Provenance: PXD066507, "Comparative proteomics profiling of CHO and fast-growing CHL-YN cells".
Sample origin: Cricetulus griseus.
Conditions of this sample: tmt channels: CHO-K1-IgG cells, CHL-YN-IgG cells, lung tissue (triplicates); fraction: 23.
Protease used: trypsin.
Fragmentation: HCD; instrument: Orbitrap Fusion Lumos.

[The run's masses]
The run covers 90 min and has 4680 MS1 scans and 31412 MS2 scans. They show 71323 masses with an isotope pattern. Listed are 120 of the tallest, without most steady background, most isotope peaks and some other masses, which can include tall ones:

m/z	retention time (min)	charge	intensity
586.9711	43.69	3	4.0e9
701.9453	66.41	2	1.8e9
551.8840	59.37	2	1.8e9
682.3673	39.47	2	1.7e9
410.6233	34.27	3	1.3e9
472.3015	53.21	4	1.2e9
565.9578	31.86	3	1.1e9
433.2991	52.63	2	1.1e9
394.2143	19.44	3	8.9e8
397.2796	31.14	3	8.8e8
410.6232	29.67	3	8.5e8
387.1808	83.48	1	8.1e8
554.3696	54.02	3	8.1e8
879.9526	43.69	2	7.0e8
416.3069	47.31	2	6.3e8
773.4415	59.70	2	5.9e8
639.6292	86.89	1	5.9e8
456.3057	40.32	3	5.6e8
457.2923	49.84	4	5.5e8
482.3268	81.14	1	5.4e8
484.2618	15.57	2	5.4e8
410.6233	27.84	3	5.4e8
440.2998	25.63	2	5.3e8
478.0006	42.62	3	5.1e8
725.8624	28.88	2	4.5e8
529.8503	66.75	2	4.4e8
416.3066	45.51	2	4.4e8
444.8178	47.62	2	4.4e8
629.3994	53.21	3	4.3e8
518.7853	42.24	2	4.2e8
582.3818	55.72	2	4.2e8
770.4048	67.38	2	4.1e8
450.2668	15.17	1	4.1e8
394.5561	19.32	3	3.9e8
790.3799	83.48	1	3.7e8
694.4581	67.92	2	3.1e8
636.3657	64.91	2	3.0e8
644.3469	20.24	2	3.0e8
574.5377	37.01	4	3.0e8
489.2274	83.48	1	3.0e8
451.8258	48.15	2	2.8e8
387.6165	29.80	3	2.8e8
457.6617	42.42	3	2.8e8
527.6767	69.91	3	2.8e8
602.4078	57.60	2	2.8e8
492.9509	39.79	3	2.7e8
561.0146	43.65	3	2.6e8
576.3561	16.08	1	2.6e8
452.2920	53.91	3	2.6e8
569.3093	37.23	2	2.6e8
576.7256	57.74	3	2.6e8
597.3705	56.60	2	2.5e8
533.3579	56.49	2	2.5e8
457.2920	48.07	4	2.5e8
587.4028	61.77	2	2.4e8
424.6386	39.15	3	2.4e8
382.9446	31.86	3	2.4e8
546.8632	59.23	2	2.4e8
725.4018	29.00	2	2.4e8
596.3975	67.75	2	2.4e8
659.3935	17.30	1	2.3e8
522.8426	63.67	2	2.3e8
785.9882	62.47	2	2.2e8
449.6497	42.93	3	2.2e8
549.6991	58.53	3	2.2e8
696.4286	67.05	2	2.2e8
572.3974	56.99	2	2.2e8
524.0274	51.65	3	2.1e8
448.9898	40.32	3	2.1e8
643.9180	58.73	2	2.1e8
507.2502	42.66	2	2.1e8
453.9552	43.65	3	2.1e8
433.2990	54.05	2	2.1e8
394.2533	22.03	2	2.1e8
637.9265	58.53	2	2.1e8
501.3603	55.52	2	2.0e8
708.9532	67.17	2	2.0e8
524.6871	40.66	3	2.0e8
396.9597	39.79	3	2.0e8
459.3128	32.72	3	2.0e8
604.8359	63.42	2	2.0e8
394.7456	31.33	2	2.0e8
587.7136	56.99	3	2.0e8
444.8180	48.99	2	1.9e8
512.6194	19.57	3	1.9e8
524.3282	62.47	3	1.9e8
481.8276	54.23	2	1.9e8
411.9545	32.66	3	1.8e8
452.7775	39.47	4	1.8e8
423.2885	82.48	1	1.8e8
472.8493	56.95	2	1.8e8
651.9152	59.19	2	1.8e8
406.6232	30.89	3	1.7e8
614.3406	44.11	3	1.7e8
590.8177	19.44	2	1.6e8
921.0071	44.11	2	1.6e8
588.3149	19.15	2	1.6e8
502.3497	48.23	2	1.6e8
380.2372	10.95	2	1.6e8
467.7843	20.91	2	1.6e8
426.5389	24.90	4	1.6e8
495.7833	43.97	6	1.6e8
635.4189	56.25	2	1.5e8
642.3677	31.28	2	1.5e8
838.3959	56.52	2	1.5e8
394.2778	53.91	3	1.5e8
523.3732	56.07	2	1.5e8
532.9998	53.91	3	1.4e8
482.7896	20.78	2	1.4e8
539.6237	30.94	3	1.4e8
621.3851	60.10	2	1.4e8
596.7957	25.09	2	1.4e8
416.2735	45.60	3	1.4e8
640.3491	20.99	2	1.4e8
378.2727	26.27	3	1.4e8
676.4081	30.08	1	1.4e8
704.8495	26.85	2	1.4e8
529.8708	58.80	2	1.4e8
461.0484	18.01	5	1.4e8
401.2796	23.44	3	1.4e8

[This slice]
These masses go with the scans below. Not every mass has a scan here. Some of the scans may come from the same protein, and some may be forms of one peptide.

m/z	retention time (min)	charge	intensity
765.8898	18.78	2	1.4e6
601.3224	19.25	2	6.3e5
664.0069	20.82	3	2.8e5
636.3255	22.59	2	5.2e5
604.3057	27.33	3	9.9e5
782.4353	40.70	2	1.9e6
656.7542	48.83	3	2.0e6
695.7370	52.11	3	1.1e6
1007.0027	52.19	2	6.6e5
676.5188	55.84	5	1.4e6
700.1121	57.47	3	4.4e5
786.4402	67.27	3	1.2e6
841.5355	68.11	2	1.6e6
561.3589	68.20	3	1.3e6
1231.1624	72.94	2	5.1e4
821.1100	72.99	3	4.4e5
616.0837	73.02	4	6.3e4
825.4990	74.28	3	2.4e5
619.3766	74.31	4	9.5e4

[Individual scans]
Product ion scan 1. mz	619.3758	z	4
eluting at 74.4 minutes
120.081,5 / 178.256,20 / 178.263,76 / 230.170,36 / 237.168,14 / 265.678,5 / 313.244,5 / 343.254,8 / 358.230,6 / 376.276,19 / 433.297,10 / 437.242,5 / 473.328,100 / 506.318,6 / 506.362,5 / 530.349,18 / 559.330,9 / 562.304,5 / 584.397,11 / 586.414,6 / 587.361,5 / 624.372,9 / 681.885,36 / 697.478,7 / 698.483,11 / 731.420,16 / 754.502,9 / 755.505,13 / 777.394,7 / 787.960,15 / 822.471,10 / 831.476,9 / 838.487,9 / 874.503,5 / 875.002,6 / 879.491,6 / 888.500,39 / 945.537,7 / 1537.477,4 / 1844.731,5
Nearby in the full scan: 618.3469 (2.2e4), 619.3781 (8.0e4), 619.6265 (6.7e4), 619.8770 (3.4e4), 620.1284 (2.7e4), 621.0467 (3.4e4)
Likeliest peptide: [TMT6plex]-SASSTNLK[TMT6plex]DVLSNLIPK[TMT6plex] (0.99)
From: Citrate synthase (Cs, A0A9J7F5P3)
Annotation: {"376.276": "y1 +K[TMT6plex]", "473.328": "y2 +P", "237.168": "y2 2+", "586.414": "y3 +I", "562.304": "b4", "777.394": "b6 +TN", "624.372": "b8 2+ +LK[TMT6plex]", "681.885": "b9 2+ +D", "731.420": "b10 2+ +V", "787.960": "b11 2+ +L", "831.476": "b12 2+ +S", "888.500": "b13 2+ +N", "822.471": "b12-H2O 2+", "879.491": "b13-H2O 2+", "230.170": "cleaved tag"}

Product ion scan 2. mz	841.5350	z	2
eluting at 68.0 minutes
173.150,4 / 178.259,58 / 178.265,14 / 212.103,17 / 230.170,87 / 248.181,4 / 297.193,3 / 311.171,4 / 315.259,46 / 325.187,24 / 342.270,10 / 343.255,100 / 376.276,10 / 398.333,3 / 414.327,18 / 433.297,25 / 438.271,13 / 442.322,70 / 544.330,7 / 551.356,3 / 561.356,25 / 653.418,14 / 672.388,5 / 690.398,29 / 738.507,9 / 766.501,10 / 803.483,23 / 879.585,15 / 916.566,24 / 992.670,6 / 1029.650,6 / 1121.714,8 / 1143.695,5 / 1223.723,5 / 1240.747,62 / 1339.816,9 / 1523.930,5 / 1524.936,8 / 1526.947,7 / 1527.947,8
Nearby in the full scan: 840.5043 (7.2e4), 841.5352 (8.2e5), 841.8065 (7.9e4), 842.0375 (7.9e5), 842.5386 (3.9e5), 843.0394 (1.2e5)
Likeliest peptide: [TMT6plex]-IVPNILLEQGK[TMT6plex] (0.99)
From: Citrate synthase (Cs, A0A9J7F5P3)
Annotation: {"376.276": "y1 +K[TMT6plex]", "433.297": "y2 +G", "561.356": "y3 +Q", "690.398": "y4 +E", "803.483": "y5 +L", "916.566": "y6 +L", "1029.650": "y7 +I", "1143.695": "y8 +N", "1240.747": "y9 +P", "1339.816": "y10 +V", "343.255": "b1 +[TMT6plex]-I", "442.322": "b2 +V", "653.418": "b4 +PN", "766.501": "b5 +I", "879.585": "b6 +L", "992.670": "b7 +L", "1121.714": "b8 +E", "544.330": "y3-NH3", "672.388": "y4-H2O", "1223.723": "y9-NH3", "315.259": "a1", "414.327": "a2", "738.507": "a5", "212.103": "int(PN)", "311.171": "int(VPN)", "325.187": "int(PNI)", "438.271": "int(PNIL)", "551.356": "int(PNILL)", "230.170": "cleaved tag"}

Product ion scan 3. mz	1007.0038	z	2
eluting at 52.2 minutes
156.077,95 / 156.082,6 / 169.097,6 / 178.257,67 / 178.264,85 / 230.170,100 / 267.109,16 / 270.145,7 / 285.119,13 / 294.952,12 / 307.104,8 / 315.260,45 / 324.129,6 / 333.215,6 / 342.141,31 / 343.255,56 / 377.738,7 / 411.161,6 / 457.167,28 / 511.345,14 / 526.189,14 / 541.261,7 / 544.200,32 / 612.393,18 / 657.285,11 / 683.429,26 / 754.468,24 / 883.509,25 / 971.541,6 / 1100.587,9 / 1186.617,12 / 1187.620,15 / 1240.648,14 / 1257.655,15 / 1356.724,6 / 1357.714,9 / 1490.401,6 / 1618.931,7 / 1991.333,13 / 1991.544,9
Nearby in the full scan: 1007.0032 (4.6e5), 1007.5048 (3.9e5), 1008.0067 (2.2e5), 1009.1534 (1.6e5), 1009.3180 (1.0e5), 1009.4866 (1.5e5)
Likeliest peptide: unassigned

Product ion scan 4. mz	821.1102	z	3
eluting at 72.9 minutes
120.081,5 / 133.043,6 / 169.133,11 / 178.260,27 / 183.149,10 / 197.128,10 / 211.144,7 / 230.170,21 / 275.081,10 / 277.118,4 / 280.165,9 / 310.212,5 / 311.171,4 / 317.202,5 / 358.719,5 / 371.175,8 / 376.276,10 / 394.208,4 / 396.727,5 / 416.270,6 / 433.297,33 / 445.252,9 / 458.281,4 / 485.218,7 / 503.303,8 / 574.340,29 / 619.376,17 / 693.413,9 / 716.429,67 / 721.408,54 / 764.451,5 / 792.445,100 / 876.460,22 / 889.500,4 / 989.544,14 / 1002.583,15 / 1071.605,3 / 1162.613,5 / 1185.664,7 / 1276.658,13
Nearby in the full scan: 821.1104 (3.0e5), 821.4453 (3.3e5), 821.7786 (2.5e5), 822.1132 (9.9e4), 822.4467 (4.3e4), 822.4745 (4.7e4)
Likeliest peptide: [TMT6plex]-SVSAFAPIC[Carbamidomethyl]NPVLC[Carbamidomethyl]PWGK[TMT6plex] (0.99)
From: S-formylglutathione hydrolase (A0A8C2MAB2)
Annotation: {"376.276": "y1 +K[TMT6plex]", "433.297": "y2 +G", "619.376": "y3 +W", "716.429": "y4 +P", "358.719": "y4 2+", "876.460": "y5 +C[Carbamidomethyl]", "989.544": "y6 +L", "1185.664": "y8 +PV", "317.202": "b1 +[TMT6plex]-S", "416.270": "b2 +V", "503.303": "b3 +S", "574.340": "b4 +A", "721.408": "b5 +F", "792.445": "b6 +A", "889.500": "b7 +P", "1002.583": "b8 +I", "1162.613": "b9 +C[Carbamidomethyl]", "1276.658": "b10 +N", "693.413": "a5", "764.451": "a6", "169.133": "int(PV-CO)", "183.149": "int(PI-CO)", "197.128": "int(PV)", "211.144": "int(PI)", "275.081": "int(C[Carbamidomethyl]N)", "310.212": "int(PVL)", "311.171": "int(NPV)", "371.175": "int(PIC[Carbamidomethyl])", "485.218": "int(PIC[Carbamidomethyl]N)", "120.081": "imm. F", "133.043": "imm. C(cam)", "230.170": "cleaved tag"}

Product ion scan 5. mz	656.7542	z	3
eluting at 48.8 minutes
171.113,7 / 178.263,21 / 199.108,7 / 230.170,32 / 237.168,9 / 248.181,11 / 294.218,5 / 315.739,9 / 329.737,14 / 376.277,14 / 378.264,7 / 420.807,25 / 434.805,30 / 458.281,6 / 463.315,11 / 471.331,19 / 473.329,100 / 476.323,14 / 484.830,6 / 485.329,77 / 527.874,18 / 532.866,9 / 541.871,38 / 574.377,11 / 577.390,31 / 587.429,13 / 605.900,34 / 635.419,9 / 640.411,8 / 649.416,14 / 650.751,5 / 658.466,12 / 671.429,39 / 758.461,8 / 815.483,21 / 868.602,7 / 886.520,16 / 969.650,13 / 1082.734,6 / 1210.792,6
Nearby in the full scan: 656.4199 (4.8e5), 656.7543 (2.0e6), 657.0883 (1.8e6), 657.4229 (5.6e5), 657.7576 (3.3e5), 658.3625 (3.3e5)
Likeliest peptide: [TMT6plex]-K[TMT6plex]APLTLAGSPTPK[TMT6plex] (0.99)
From: Protein Wiz (I79_011813, G3HM65)
Annotation: {"376.277": "y1 +K[TMT6plex]", "473.329": "y2 +P", "237.168": "y2 2+", "574.377": "y3 +T", "671.429": "y4 +P", "758.461": "y5 +S", "815.483": "y6 +G", "886.520": "y7 +A", "587.429": "b1 +[TMT6plex]-K[TMT6plex]", "294.218": "b1 2+", "658.466": "b2 +A", "329.737": "b2 2+", "378.264": "b3 2+ +P", "868.602": "b4 +L", "434.805": "b4 2+", "969.650": "b5 +T", "485.329": "b5 2+", "1082.734": "b6 +L", "541.871": "b6 2+", "577.390": "b7 2+ +A", "1210.792": "b8 +G", "605.900": "b8 2+", "649.416": "b9 2+ +S", "476.323": "b5-H2O 2+", "532.866": "b6-H2O 2+", "640.411": "b9-H2O 2+", "650.751": "parent-H2O 3+", "171.113": "int(PT-CO)", "199.108": "int(PT)", "230.170": "cleaved tag"}

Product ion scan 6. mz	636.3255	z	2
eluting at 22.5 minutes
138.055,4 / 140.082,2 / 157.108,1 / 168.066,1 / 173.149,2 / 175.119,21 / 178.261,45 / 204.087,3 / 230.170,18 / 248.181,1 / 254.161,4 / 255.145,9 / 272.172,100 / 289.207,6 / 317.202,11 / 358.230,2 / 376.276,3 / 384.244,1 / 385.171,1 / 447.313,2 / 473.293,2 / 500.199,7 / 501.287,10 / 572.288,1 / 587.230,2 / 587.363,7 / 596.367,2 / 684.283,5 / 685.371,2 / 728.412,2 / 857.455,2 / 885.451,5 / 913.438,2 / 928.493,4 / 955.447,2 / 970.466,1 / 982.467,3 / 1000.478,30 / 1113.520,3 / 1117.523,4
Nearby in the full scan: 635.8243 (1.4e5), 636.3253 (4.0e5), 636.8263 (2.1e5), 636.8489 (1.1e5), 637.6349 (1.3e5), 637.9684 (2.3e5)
Likeliest peptide: [TMT6plex]-SPSPSAEDPR (0.99)
From: Metastasis-associated protein MTA3 isoform X2 (Mta3, A0A9J7G1J6)
Annotation: {"175.119": "y1 +R", "272.172": "y2 +P", "955.447": "y9", "317.202": "b1 +[TMT6plex]-S", "501.287": "b3 +PS", "685.371": "b5 +PS", "885.451": "b7 +AE", "1000.478": "b8 +D", "157.108": "y1-H2O", "254.161": "y2-H2O", "255.145": "y2-NH3", "982.467": "b8-H2O", "289.207": "a1", "473.293": "a3", "857.455": "a7", "385.171": "int(PSAE)", "500.199": "int(PSAED)", "230.170": "cleaved tag"}

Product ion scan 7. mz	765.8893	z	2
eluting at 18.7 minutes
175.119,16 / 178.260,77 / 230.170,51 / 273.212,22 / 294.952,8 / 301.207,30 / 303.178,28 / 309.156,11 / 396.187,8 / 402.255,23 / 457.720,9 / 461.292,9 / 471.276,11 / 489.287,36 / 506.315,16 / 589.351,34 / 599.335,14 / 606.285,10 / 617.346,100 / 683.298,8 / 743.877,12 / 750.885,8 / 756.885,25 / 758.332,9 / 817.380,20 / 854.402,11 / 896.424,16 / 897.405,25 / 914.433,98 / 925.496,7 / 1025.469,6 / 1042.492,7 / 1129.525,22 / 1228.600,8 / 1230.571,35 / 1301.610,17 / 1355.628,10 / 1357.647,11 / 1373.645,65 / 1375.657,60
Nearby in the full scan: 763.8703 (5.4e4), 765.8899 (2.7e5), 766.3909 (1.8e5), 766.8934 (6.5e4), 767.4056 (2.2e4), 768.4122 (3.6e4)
Likeliest peptide: [TMT6plex]-ATSQPPNSSEAGR (0.99)
From: Ena/VASP-like protein (Evl, A0A8C2MJT5)
Annotation: {"175.119": "y1 +R", "303.178": "y3 +AG", "606.285": "y6 +SSE", "817.380": "y8 +PN", "914.433": "y9 +P", "457.720": "y9 2+", "1042.492": "y10 +Q", "1129.525": "y11 +S", "1230.571": "y12 +T", "301.207": "b1 +[TMT6plex]-A", "402.255": "b2 +T", "489.287": "b3 +S", "617.346": "b4 +Q", "925.496": "b7 +PPN", "1228.600": "b10 +SSE", "896.424": "y9-H2O", "897.405": "y9-NH3", "1025.469": "y10-NH3", "471.276": "b3-H2O", "599.335": "b4-H2O", "273.212": "a1", "461.292": "a3", "589.351": "a4", "756.885": "parent-H2O 2+", "309.156": "int(PPN)", "396.187": "int(PPNS)", "230.170": "cleaved tag"}

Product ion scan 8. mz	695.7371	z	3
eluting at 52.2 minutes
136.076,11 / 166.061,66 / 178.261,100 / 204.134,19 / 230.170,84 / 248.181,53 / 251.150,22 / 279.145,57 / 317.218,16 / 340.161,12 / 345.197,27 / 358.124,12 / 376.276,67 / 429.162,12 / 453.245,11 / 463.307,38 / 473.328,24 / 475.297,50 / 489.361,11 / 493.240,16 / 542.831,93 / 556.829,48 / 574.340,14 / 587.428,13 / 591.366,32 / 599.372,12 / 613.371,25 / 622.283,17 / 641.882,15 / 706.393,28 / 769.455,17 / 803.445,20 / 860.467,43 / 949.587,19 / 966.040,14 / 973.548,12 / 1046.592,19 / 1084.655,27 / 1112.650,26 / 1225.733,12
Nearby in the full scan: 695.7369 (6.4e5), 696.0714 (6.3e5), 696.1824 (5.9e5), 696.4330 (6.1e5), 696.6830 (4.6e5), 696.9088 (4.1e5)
Likeliest peptide: [TMT6plex]-K[TMT6plex]AFSGYLGPDQSK[TMT6plex] (0.99)
From: S-formylglutathione hydrolase (A0A8C2MAB2)
Annotation: {"376.276": "y1 +K[TMT6plex]", "463.307": "y2 +S", "591.366": "y3 +Q", "706.393": "y4 +D", "803.445": "y5 +P", "860.467": "y6 +G", "973.548": "y7 +L", "587.428": "b1 +[TMT6plex]-K[TMT6plex]", "949.587": "b5", "475.297": "b5 2+", "1112.650": "b6 +Y", "556.829": "b6 2+", "1225.733": "b7 +L", "613.371": "b7 2+", "641.882": "b8 2+ +G", "574.340": "y3-NH3", "1084.655": "a6", "136.076": "imm. Y", "230.170": "cleaved tag"}

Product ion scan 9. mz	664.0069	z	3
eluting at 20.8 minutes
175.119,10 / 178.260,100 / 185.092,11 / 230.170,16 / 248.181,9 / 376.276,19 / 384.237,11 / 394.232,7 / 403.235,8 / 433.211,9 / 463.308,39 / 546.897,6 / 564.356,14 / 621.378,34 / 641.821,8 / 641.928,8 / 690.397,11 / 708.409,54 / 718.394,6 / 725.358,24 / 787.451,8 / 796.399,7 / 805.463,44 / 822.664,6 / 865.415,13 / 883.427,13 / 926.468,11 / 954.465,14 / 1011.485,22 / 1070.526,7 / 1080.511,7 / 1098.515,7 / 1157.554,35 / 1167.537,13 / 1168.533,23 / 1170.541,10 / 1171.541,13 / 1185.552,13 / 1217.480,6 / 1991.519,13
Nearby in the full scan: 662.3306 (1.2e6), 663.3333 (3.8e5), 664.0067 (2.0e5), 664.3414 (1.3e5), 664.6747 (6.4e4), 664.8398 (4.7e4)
Likeliest peptide: VQRPEDASAGSSPSGTSK[TMT6plex] (0.99)
From: Ena/VASP-like protein (Evl, A0A8C2MJT5)
Annotation: {"376.276": "y1 +K[TMT6plex]", "463.308": "y2 +S", "564.356": "y3 +T", "621.378": "y4 +G", "708.409": "y5 +S", "805.463": "y6 +P", "403.235": "y6 2+", "384.237": "b3 +VQR", "725.358": "b6 +PED", "796.399": "b7 +A", "883.427": "b8 +S", "954.465": "b9 +A", "1011.485": "b10 +G", "1098.515": "b11 +S", "1185.552": "b12 +S", "690.397": "y5-H2O", "787.451": "y6-H2O", "394.232": "y6-H2O 2+", "865.415": "b8-H2O", "433.211": "b8-H2O 2+", "1080.511": "b11-H2O", "1167.537": "b12-H2O", "1168.533": "b12-NH3", "926.468": "a9", "1070.526": "a11", "1157.554": "a12", "185.092": "int(SP)", "230.170": "cleaved tag"}

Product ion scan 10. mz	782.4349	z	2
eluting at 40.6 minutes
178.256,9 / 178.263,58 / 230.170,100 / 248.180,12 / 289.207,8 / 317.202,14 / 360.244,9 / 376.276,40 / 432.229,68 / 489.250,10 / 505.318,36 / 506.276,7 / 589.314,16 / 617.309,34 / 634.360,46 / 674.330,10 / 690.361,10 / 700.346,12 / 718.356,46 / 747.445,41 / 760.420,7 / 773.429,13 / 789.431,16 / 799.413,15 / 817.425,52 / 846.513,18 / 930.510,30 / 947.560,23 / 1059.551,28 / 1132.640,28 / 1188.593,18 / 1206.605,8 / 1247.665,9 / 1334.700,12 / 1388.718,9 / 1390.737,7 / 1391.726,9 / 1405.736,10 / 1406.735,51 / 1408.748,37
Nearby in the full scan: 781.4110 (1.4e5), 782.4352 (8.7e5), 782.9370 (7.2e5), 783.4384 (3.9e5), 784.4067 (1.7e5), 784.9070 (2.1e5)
Likeliest peptide: [TMT6plex]-SN[Deamidated]GQTVIEEK[TMT6plex] (0.99)
From: Rho guanine nucleotide exchange factor (Arhgef7, A0A8C2QC35)
Annotation: {"376.276": "y1 +K[TMT6plex]", "505.318": "y2 +E", "634.360": "y3 +E", "747.445": "y4 +I", "846.513": "y5 +V", "947.560": "y6 +T", "1132.640": "y8 +GQ", "1247.665": "y9 +N[Deamidated]", "317.202": "b1 +[TMT6plex]-S", "432.229": "b2 +N[Deamidated]", "489.250": "b3 +G", "617.309": "b4 +Q", "718.356": "b5 +T", "817.425": "b6 +V", "930.510": "b7 +I", "1059.551": "b8 +E", "1188.593": "b9 +E", "700.346": "b5-H2O", "799.413": "b6-H2O", "289.207": "a1", "589.314": "a4", "690.361": "a5", "789.431": "a6", "773.429": "parent-H2O 2+", "230.170": "cleaved tag"}

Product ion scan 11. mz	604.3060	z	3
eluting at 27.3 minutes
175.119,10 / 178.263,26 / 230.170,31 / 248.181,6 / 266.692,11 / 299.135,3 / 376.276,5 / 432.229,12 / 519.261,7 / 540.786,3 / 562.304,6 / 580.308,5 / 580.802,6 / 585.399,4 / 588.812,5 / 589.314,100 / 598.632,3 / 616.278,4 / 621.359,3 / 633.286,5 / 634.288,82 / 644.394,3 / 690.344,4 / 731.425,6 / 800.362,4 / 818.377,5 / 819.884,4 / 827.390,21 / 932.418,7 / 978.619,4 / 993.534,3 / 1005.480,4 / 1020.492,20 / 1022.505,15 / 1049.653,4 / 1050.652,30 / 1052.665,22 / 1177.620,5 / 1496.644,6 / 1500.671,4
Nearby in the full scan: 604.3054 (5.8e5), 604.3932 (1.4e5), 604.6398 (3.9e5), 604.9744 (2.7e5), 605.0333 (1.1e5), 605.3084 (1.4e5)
Likeliest peptide: [TMT6plex]-SDSDPSNMSEK[TMT6plex]R (0.99)
From: Erythrocyte band 7 integral membrane protein (Stom, G3HX85)
Annotation: {"175.119": "y1 +R", "266.692": "y2 2+ +K[TMT6plex]", "993.534": "y6", "540.786": "y7 2+ +S", "1177.620": "y8 +P", "589.314": "y8 2+", "690.344": "y10 2+ +SD", "432.229": "b2 +[TMT6plex]-SD", "519.261": "b3 +S", "634.288": "b4 +D", "818.377": "b6 +PS", "932.418": "b7 +N", "644.394": "y3-NH3", "731.425": "y4-NH3", "580.308": "y8-H2O 2+", "580.802": "y8-NH3 2+", "616.278": "b4-H2O", "800.362": "b6-H2O", "598.632": "parent-NH3 3+", "299.135": "int(PSN)", "230.170": "cleaved tag"}

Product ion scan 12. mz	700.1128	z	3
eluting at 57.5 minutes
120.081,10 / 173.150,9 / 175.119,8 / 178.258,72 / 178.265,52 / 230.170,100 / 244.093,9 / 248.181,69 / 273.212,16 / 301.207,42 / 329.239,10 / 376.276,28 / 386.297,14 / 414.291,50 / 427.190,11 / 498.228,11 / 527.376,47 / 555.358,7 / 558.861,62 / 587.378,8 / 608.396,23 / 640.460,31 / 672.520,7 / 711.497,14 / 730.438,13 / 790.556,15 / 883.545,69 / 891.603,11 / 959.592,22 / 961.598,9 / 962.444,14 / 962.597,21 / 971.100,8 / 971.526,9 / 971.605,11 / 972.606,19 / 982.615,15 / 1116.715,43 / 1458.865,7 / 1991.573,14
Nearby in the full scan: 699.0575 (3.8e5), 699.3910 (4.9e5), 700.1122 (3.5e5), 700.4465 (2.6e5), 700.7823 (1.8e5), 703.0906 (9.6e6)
Likeliest peptide: [TMT6plex]-ALLLAGDVPQTGK[TMT6plex]K[TMT6plex] (0.99)
From: Large ribosomal subunit protein mL46 (Mrpl46, A0A8C2LH65)
Annotation: {"376.276": "y1 +K[TMT6plex]", "790.556": "y3 +GK[TMT6plex]", "891.603": "y4 +T", "1116.715": "y6 +PQ", "558.861": "y6 2+", "608.396": "y7 2+ +V", "1458.865": "y10 +AGD", "301.207": "b1 +[TMT6plex]-A", "414.291": "b2 +L", "527.376": "b3 +L", "640.460": "b4 +L", "711.497": "b5 +A", "883.545": "b7 +GD", "982.615": "b8 +V", "273.212": "a1", "386.297": "a2", "244.093": "int(AGD)", "230.170": "cleaved tag"}

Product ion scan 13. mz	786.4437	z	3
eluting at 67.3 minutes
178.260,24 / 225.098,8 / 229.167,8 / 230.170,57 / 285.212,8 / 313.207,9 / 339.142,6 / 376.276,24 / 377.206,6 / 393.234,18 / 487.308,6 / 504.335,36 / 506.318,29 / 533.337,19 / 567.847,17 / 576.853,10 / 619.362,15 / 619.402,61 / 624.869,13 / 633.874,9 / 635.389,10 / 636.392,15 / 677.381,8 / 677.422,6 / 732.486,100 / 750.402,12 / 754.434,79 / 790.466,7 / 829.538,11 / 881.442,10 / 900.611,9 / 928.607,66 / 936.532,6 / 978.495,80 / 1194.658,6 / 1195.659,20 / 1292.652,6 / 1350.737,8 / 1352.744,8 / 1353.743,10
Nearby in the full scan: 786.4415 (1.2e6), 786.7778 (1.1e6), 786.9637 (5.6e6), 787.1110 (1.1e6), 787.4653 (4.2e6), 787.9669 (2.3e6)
Likeliest peptide: [TMT6plex]-YLILPVHSNIPMMDQK[TMT6plex] (0.99)
From: ATP-dependent RNA helicase DHX30 (Dhx30, A0A8C2M596)
Annotation: {"376.276": "y1 +K[TMT6plex]", "504.335": "y2 +Q", "619.362": "y3 +D", "750.402": "y4 +M", "881.442": "y5 +M", "978.495": "y6 +P", "1292.652": "y9 +SNI", "393.234": "b1 +[TMT6plex]-Y", "506.318": "b2 +L", "619.402": "b3 +I", "732.486": "b4 +L", "829.538": "b5 +P", "928.607": "b6 +V", "533.337": "b7 2+ +H", "576.853": "b8 2+ +S", "633.874": "b9 2+ +N", "487.308": "y2-NH3", "567.847": "b8-H2O 2+", "624.869": "b9-H2O 2+", "900.611": "a6", "225.098": "int(HS)", "339.142": "int(HSN)", "230.170": "cleaved tag"}

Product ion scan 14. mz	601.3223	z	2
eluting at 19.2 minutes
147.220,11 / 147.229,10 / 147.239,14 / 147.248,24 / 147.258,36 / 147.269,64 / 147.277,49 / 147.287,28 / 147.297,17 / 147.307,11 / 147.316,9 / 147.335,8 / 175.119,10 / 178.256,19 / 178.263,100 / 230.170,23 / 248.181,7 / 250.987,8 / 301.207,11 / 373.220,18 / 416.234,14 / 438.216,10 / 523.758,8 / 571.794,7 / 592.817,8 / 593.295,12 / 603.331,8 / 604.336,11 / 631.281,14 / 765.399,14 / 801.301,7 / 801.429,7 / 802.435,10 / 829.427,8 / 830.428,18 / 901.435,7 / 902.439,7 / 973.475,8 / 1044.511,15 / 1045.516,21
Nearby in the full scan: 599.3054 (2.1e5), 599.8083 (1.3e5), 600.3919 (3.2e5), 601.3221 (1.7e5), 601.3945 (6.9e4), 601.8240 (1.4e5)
Likeliest peptide: [TMT6plex]-ASASGPEPTR (0.60)
From: Protein Wiz (I79_011813, G3HM65), if the peptide is right
Annotation: {"175.119": "y1 +R", "373.220": "y3 +PT", "901.435": "y9", "301.207": "b1 +[TMT6plex]-A", "603.331": "b5", "829.427": "b7 +PE", "801.429": "a7", "230.170": "cleaved tag", "902.439": "y9 M+1"}

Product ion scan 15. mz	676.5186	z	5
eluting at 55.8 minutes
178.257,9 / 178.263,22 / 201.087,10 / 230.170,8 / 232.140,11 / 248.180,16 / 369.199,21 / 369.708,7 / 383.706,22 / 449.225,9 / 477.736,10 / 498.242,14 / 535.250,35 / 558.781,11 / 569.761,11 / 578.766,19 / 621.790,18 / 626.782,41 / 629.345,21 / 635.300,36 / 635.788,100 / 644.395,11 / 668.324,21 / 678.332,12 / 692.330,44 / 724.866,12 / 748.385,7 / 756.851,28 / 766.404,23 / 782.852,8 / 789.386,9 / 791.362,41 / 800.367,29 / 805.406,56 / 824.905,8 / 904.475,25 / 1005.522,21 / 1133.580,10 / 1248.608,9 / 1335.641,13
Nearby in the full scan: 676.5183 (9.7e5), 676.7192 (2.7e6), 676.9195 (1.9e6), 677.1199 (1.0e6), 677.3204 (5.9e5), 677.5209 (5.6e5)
Likeliest peptide: [TMT6plex]-GVNEHMGDSNLESMAELSDQTVGIHEHGR (0.99)
From: non-specific serine/threonine protein kinase (Slk, G3IGI9)
Annotation: {"232.140": "y2 +GR", "369.199": "y3 +H", "498.242": "y4 +E", "635.300": "y5 +H", "748.385": "y6 +I", "805.406": "y7 +G", "904.475": "y8 +V", "1005.522": "y9 +T", "1133.580": "y10 +Q", "1248.608": "y11 +D", "1335.641": "y12 +S", "668.324": "y12 2+", "724.866": "y13 2+ +L", "789.386": "y14 2+ +E", "824.905": "y15 2+ +A", "629.345": "b4", "766.404": "b5 +H", "383.706": "b5 2+", "449.225": "b6 2+ +M", "477.736": "b7 2+ +G", "535.250": "b8 2+ +D", "578.766": "b9 2+ +S", "635.788": "b10 2+ +N", "692.330": "b11 2+ +L", "756.851": "b12 2+ +E", "800.367": "b13 2+ +S", "558.781": "y10-NH3 2+", "569.761": "b9-H2O 2+", "626.782": "b10-H2O 2+", "791.362": "b13-H2O 2+", "201.087": "int(AE)", "230.170": "cleaved tag"}

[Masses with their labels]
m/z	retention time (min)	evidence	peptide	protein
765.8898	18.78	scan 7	[TMT6plex]-ATSQPPNSSEAGR	Evl
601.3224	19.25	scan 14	[TMT6plex]-ASASGPEPTR (uncertain)	Protein Wiz (G3HM65), if the peptide is right
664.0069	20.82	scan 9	VQRPEDASAGSSPSGTSK[TMT6plex]	Evl
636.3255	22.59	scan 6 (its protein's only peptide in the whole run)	[TMT6plex]-SPSPSAEDPR	Mta3 (rests on one peptide)
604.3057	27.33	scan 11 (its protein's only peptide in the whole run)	[TMT6plex]-SDSDPSNMSEK[TMT6plex]R	Stom (rests on one peptide)
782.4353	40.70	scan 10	[TMT6plex]-SN[Deamidated]GQTVIEEK[TMT6plex]	Arhgef7
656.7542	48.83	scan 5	[TMT6plex]-K[TMT6plex]APLTLAGSPTPK[TMT6plex]	Protein Wiz (G3HM65)
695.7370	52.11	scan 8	[TMT6plex]-K[TMT6plex]AFSGYLGPDQSK[TMT6plex]	S-formylglutathione hydrolase (A0A8C2MAB2)
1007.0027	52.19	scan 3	unknown	-
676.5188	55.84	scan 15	[TMT6plex]-GVNEHMGDSNLESMAELSDQTVGIHEHGR	Slk
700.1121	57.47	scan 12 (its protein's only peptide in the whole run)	[TMT6plex]-ALLLAGDVPQTGK[TMT6plex]K[TMT6plex]	Mrpl46 (rests on one peptide)
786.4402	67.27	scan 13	[TMT6plex]-YLILPVHSNIPMMDQK[TMT6plex]	Dhx30
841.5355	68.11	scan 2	[TMT6plex]-IVPNILLEQGK[TMT6plex]	Citrate synthase (A0A9J7F5P3)
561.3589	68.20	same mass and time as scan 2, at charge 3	[TMT6plex]-IVPNILLEQGK[TMT6plex]	Citrate synthase (A0A9J7F5P3)
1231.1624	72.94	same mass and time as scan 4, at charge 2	[TMT6plex]-SVSAFAPIC[Carbamidomethyl]NPVLC[Carbamidomethyl]PWGK[TMT6plex]	S-formylglutathione hydrolase (A0A8C2MAB2)
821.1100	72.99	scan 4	[TMT6plex]-SVSAFAPIC[Carbamidomethyl]NPVLC[Carbamidomethyl]PWGK[TMT6plex]	S-formylglutathione hydrolase (A0A8C2MAB2)
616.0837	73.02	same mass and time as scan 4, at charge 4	[TMT6plex]-SVSAFAPIC[Carbamidomethyl]NPVLC[Carbamidomethyl]PWGK[TMT6plex]	S-formylglutathione hydrolase (A0A8C2MAB2)
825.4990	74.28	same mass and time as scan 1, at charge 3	[TMT6plex]-SASSTNLK[TMT6plex]DVLSNLIPK[TMT6plex]	Citrate synthase (A0A9J7F5P3)
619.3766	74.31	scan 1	[TMT6plex]-SASSTNLK[TMT6plex]DVLSNLIPK[TMT6plex]	Citrate synthase (A0A9J7F5P3)

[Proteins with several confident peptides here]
- Scans 1 and 2: 2 peptides of Citrate synthase (Cs, A0A9J7F5P3). These scans cover residues 27-43 and 383-393 of its 466 residues.
- Scans 4 and 8: 2 peptides of S-formylglutathione hydrolase (A0A8C2MAB2). These scans cover residues 178-208 of its 292 residues.
- Scans 7 and 9: 2 peptides of Ena/VASP-like protein (Evl, A0A8C2MJT5). These scans cover residues 235-252 and 311-323 of its 416 residues.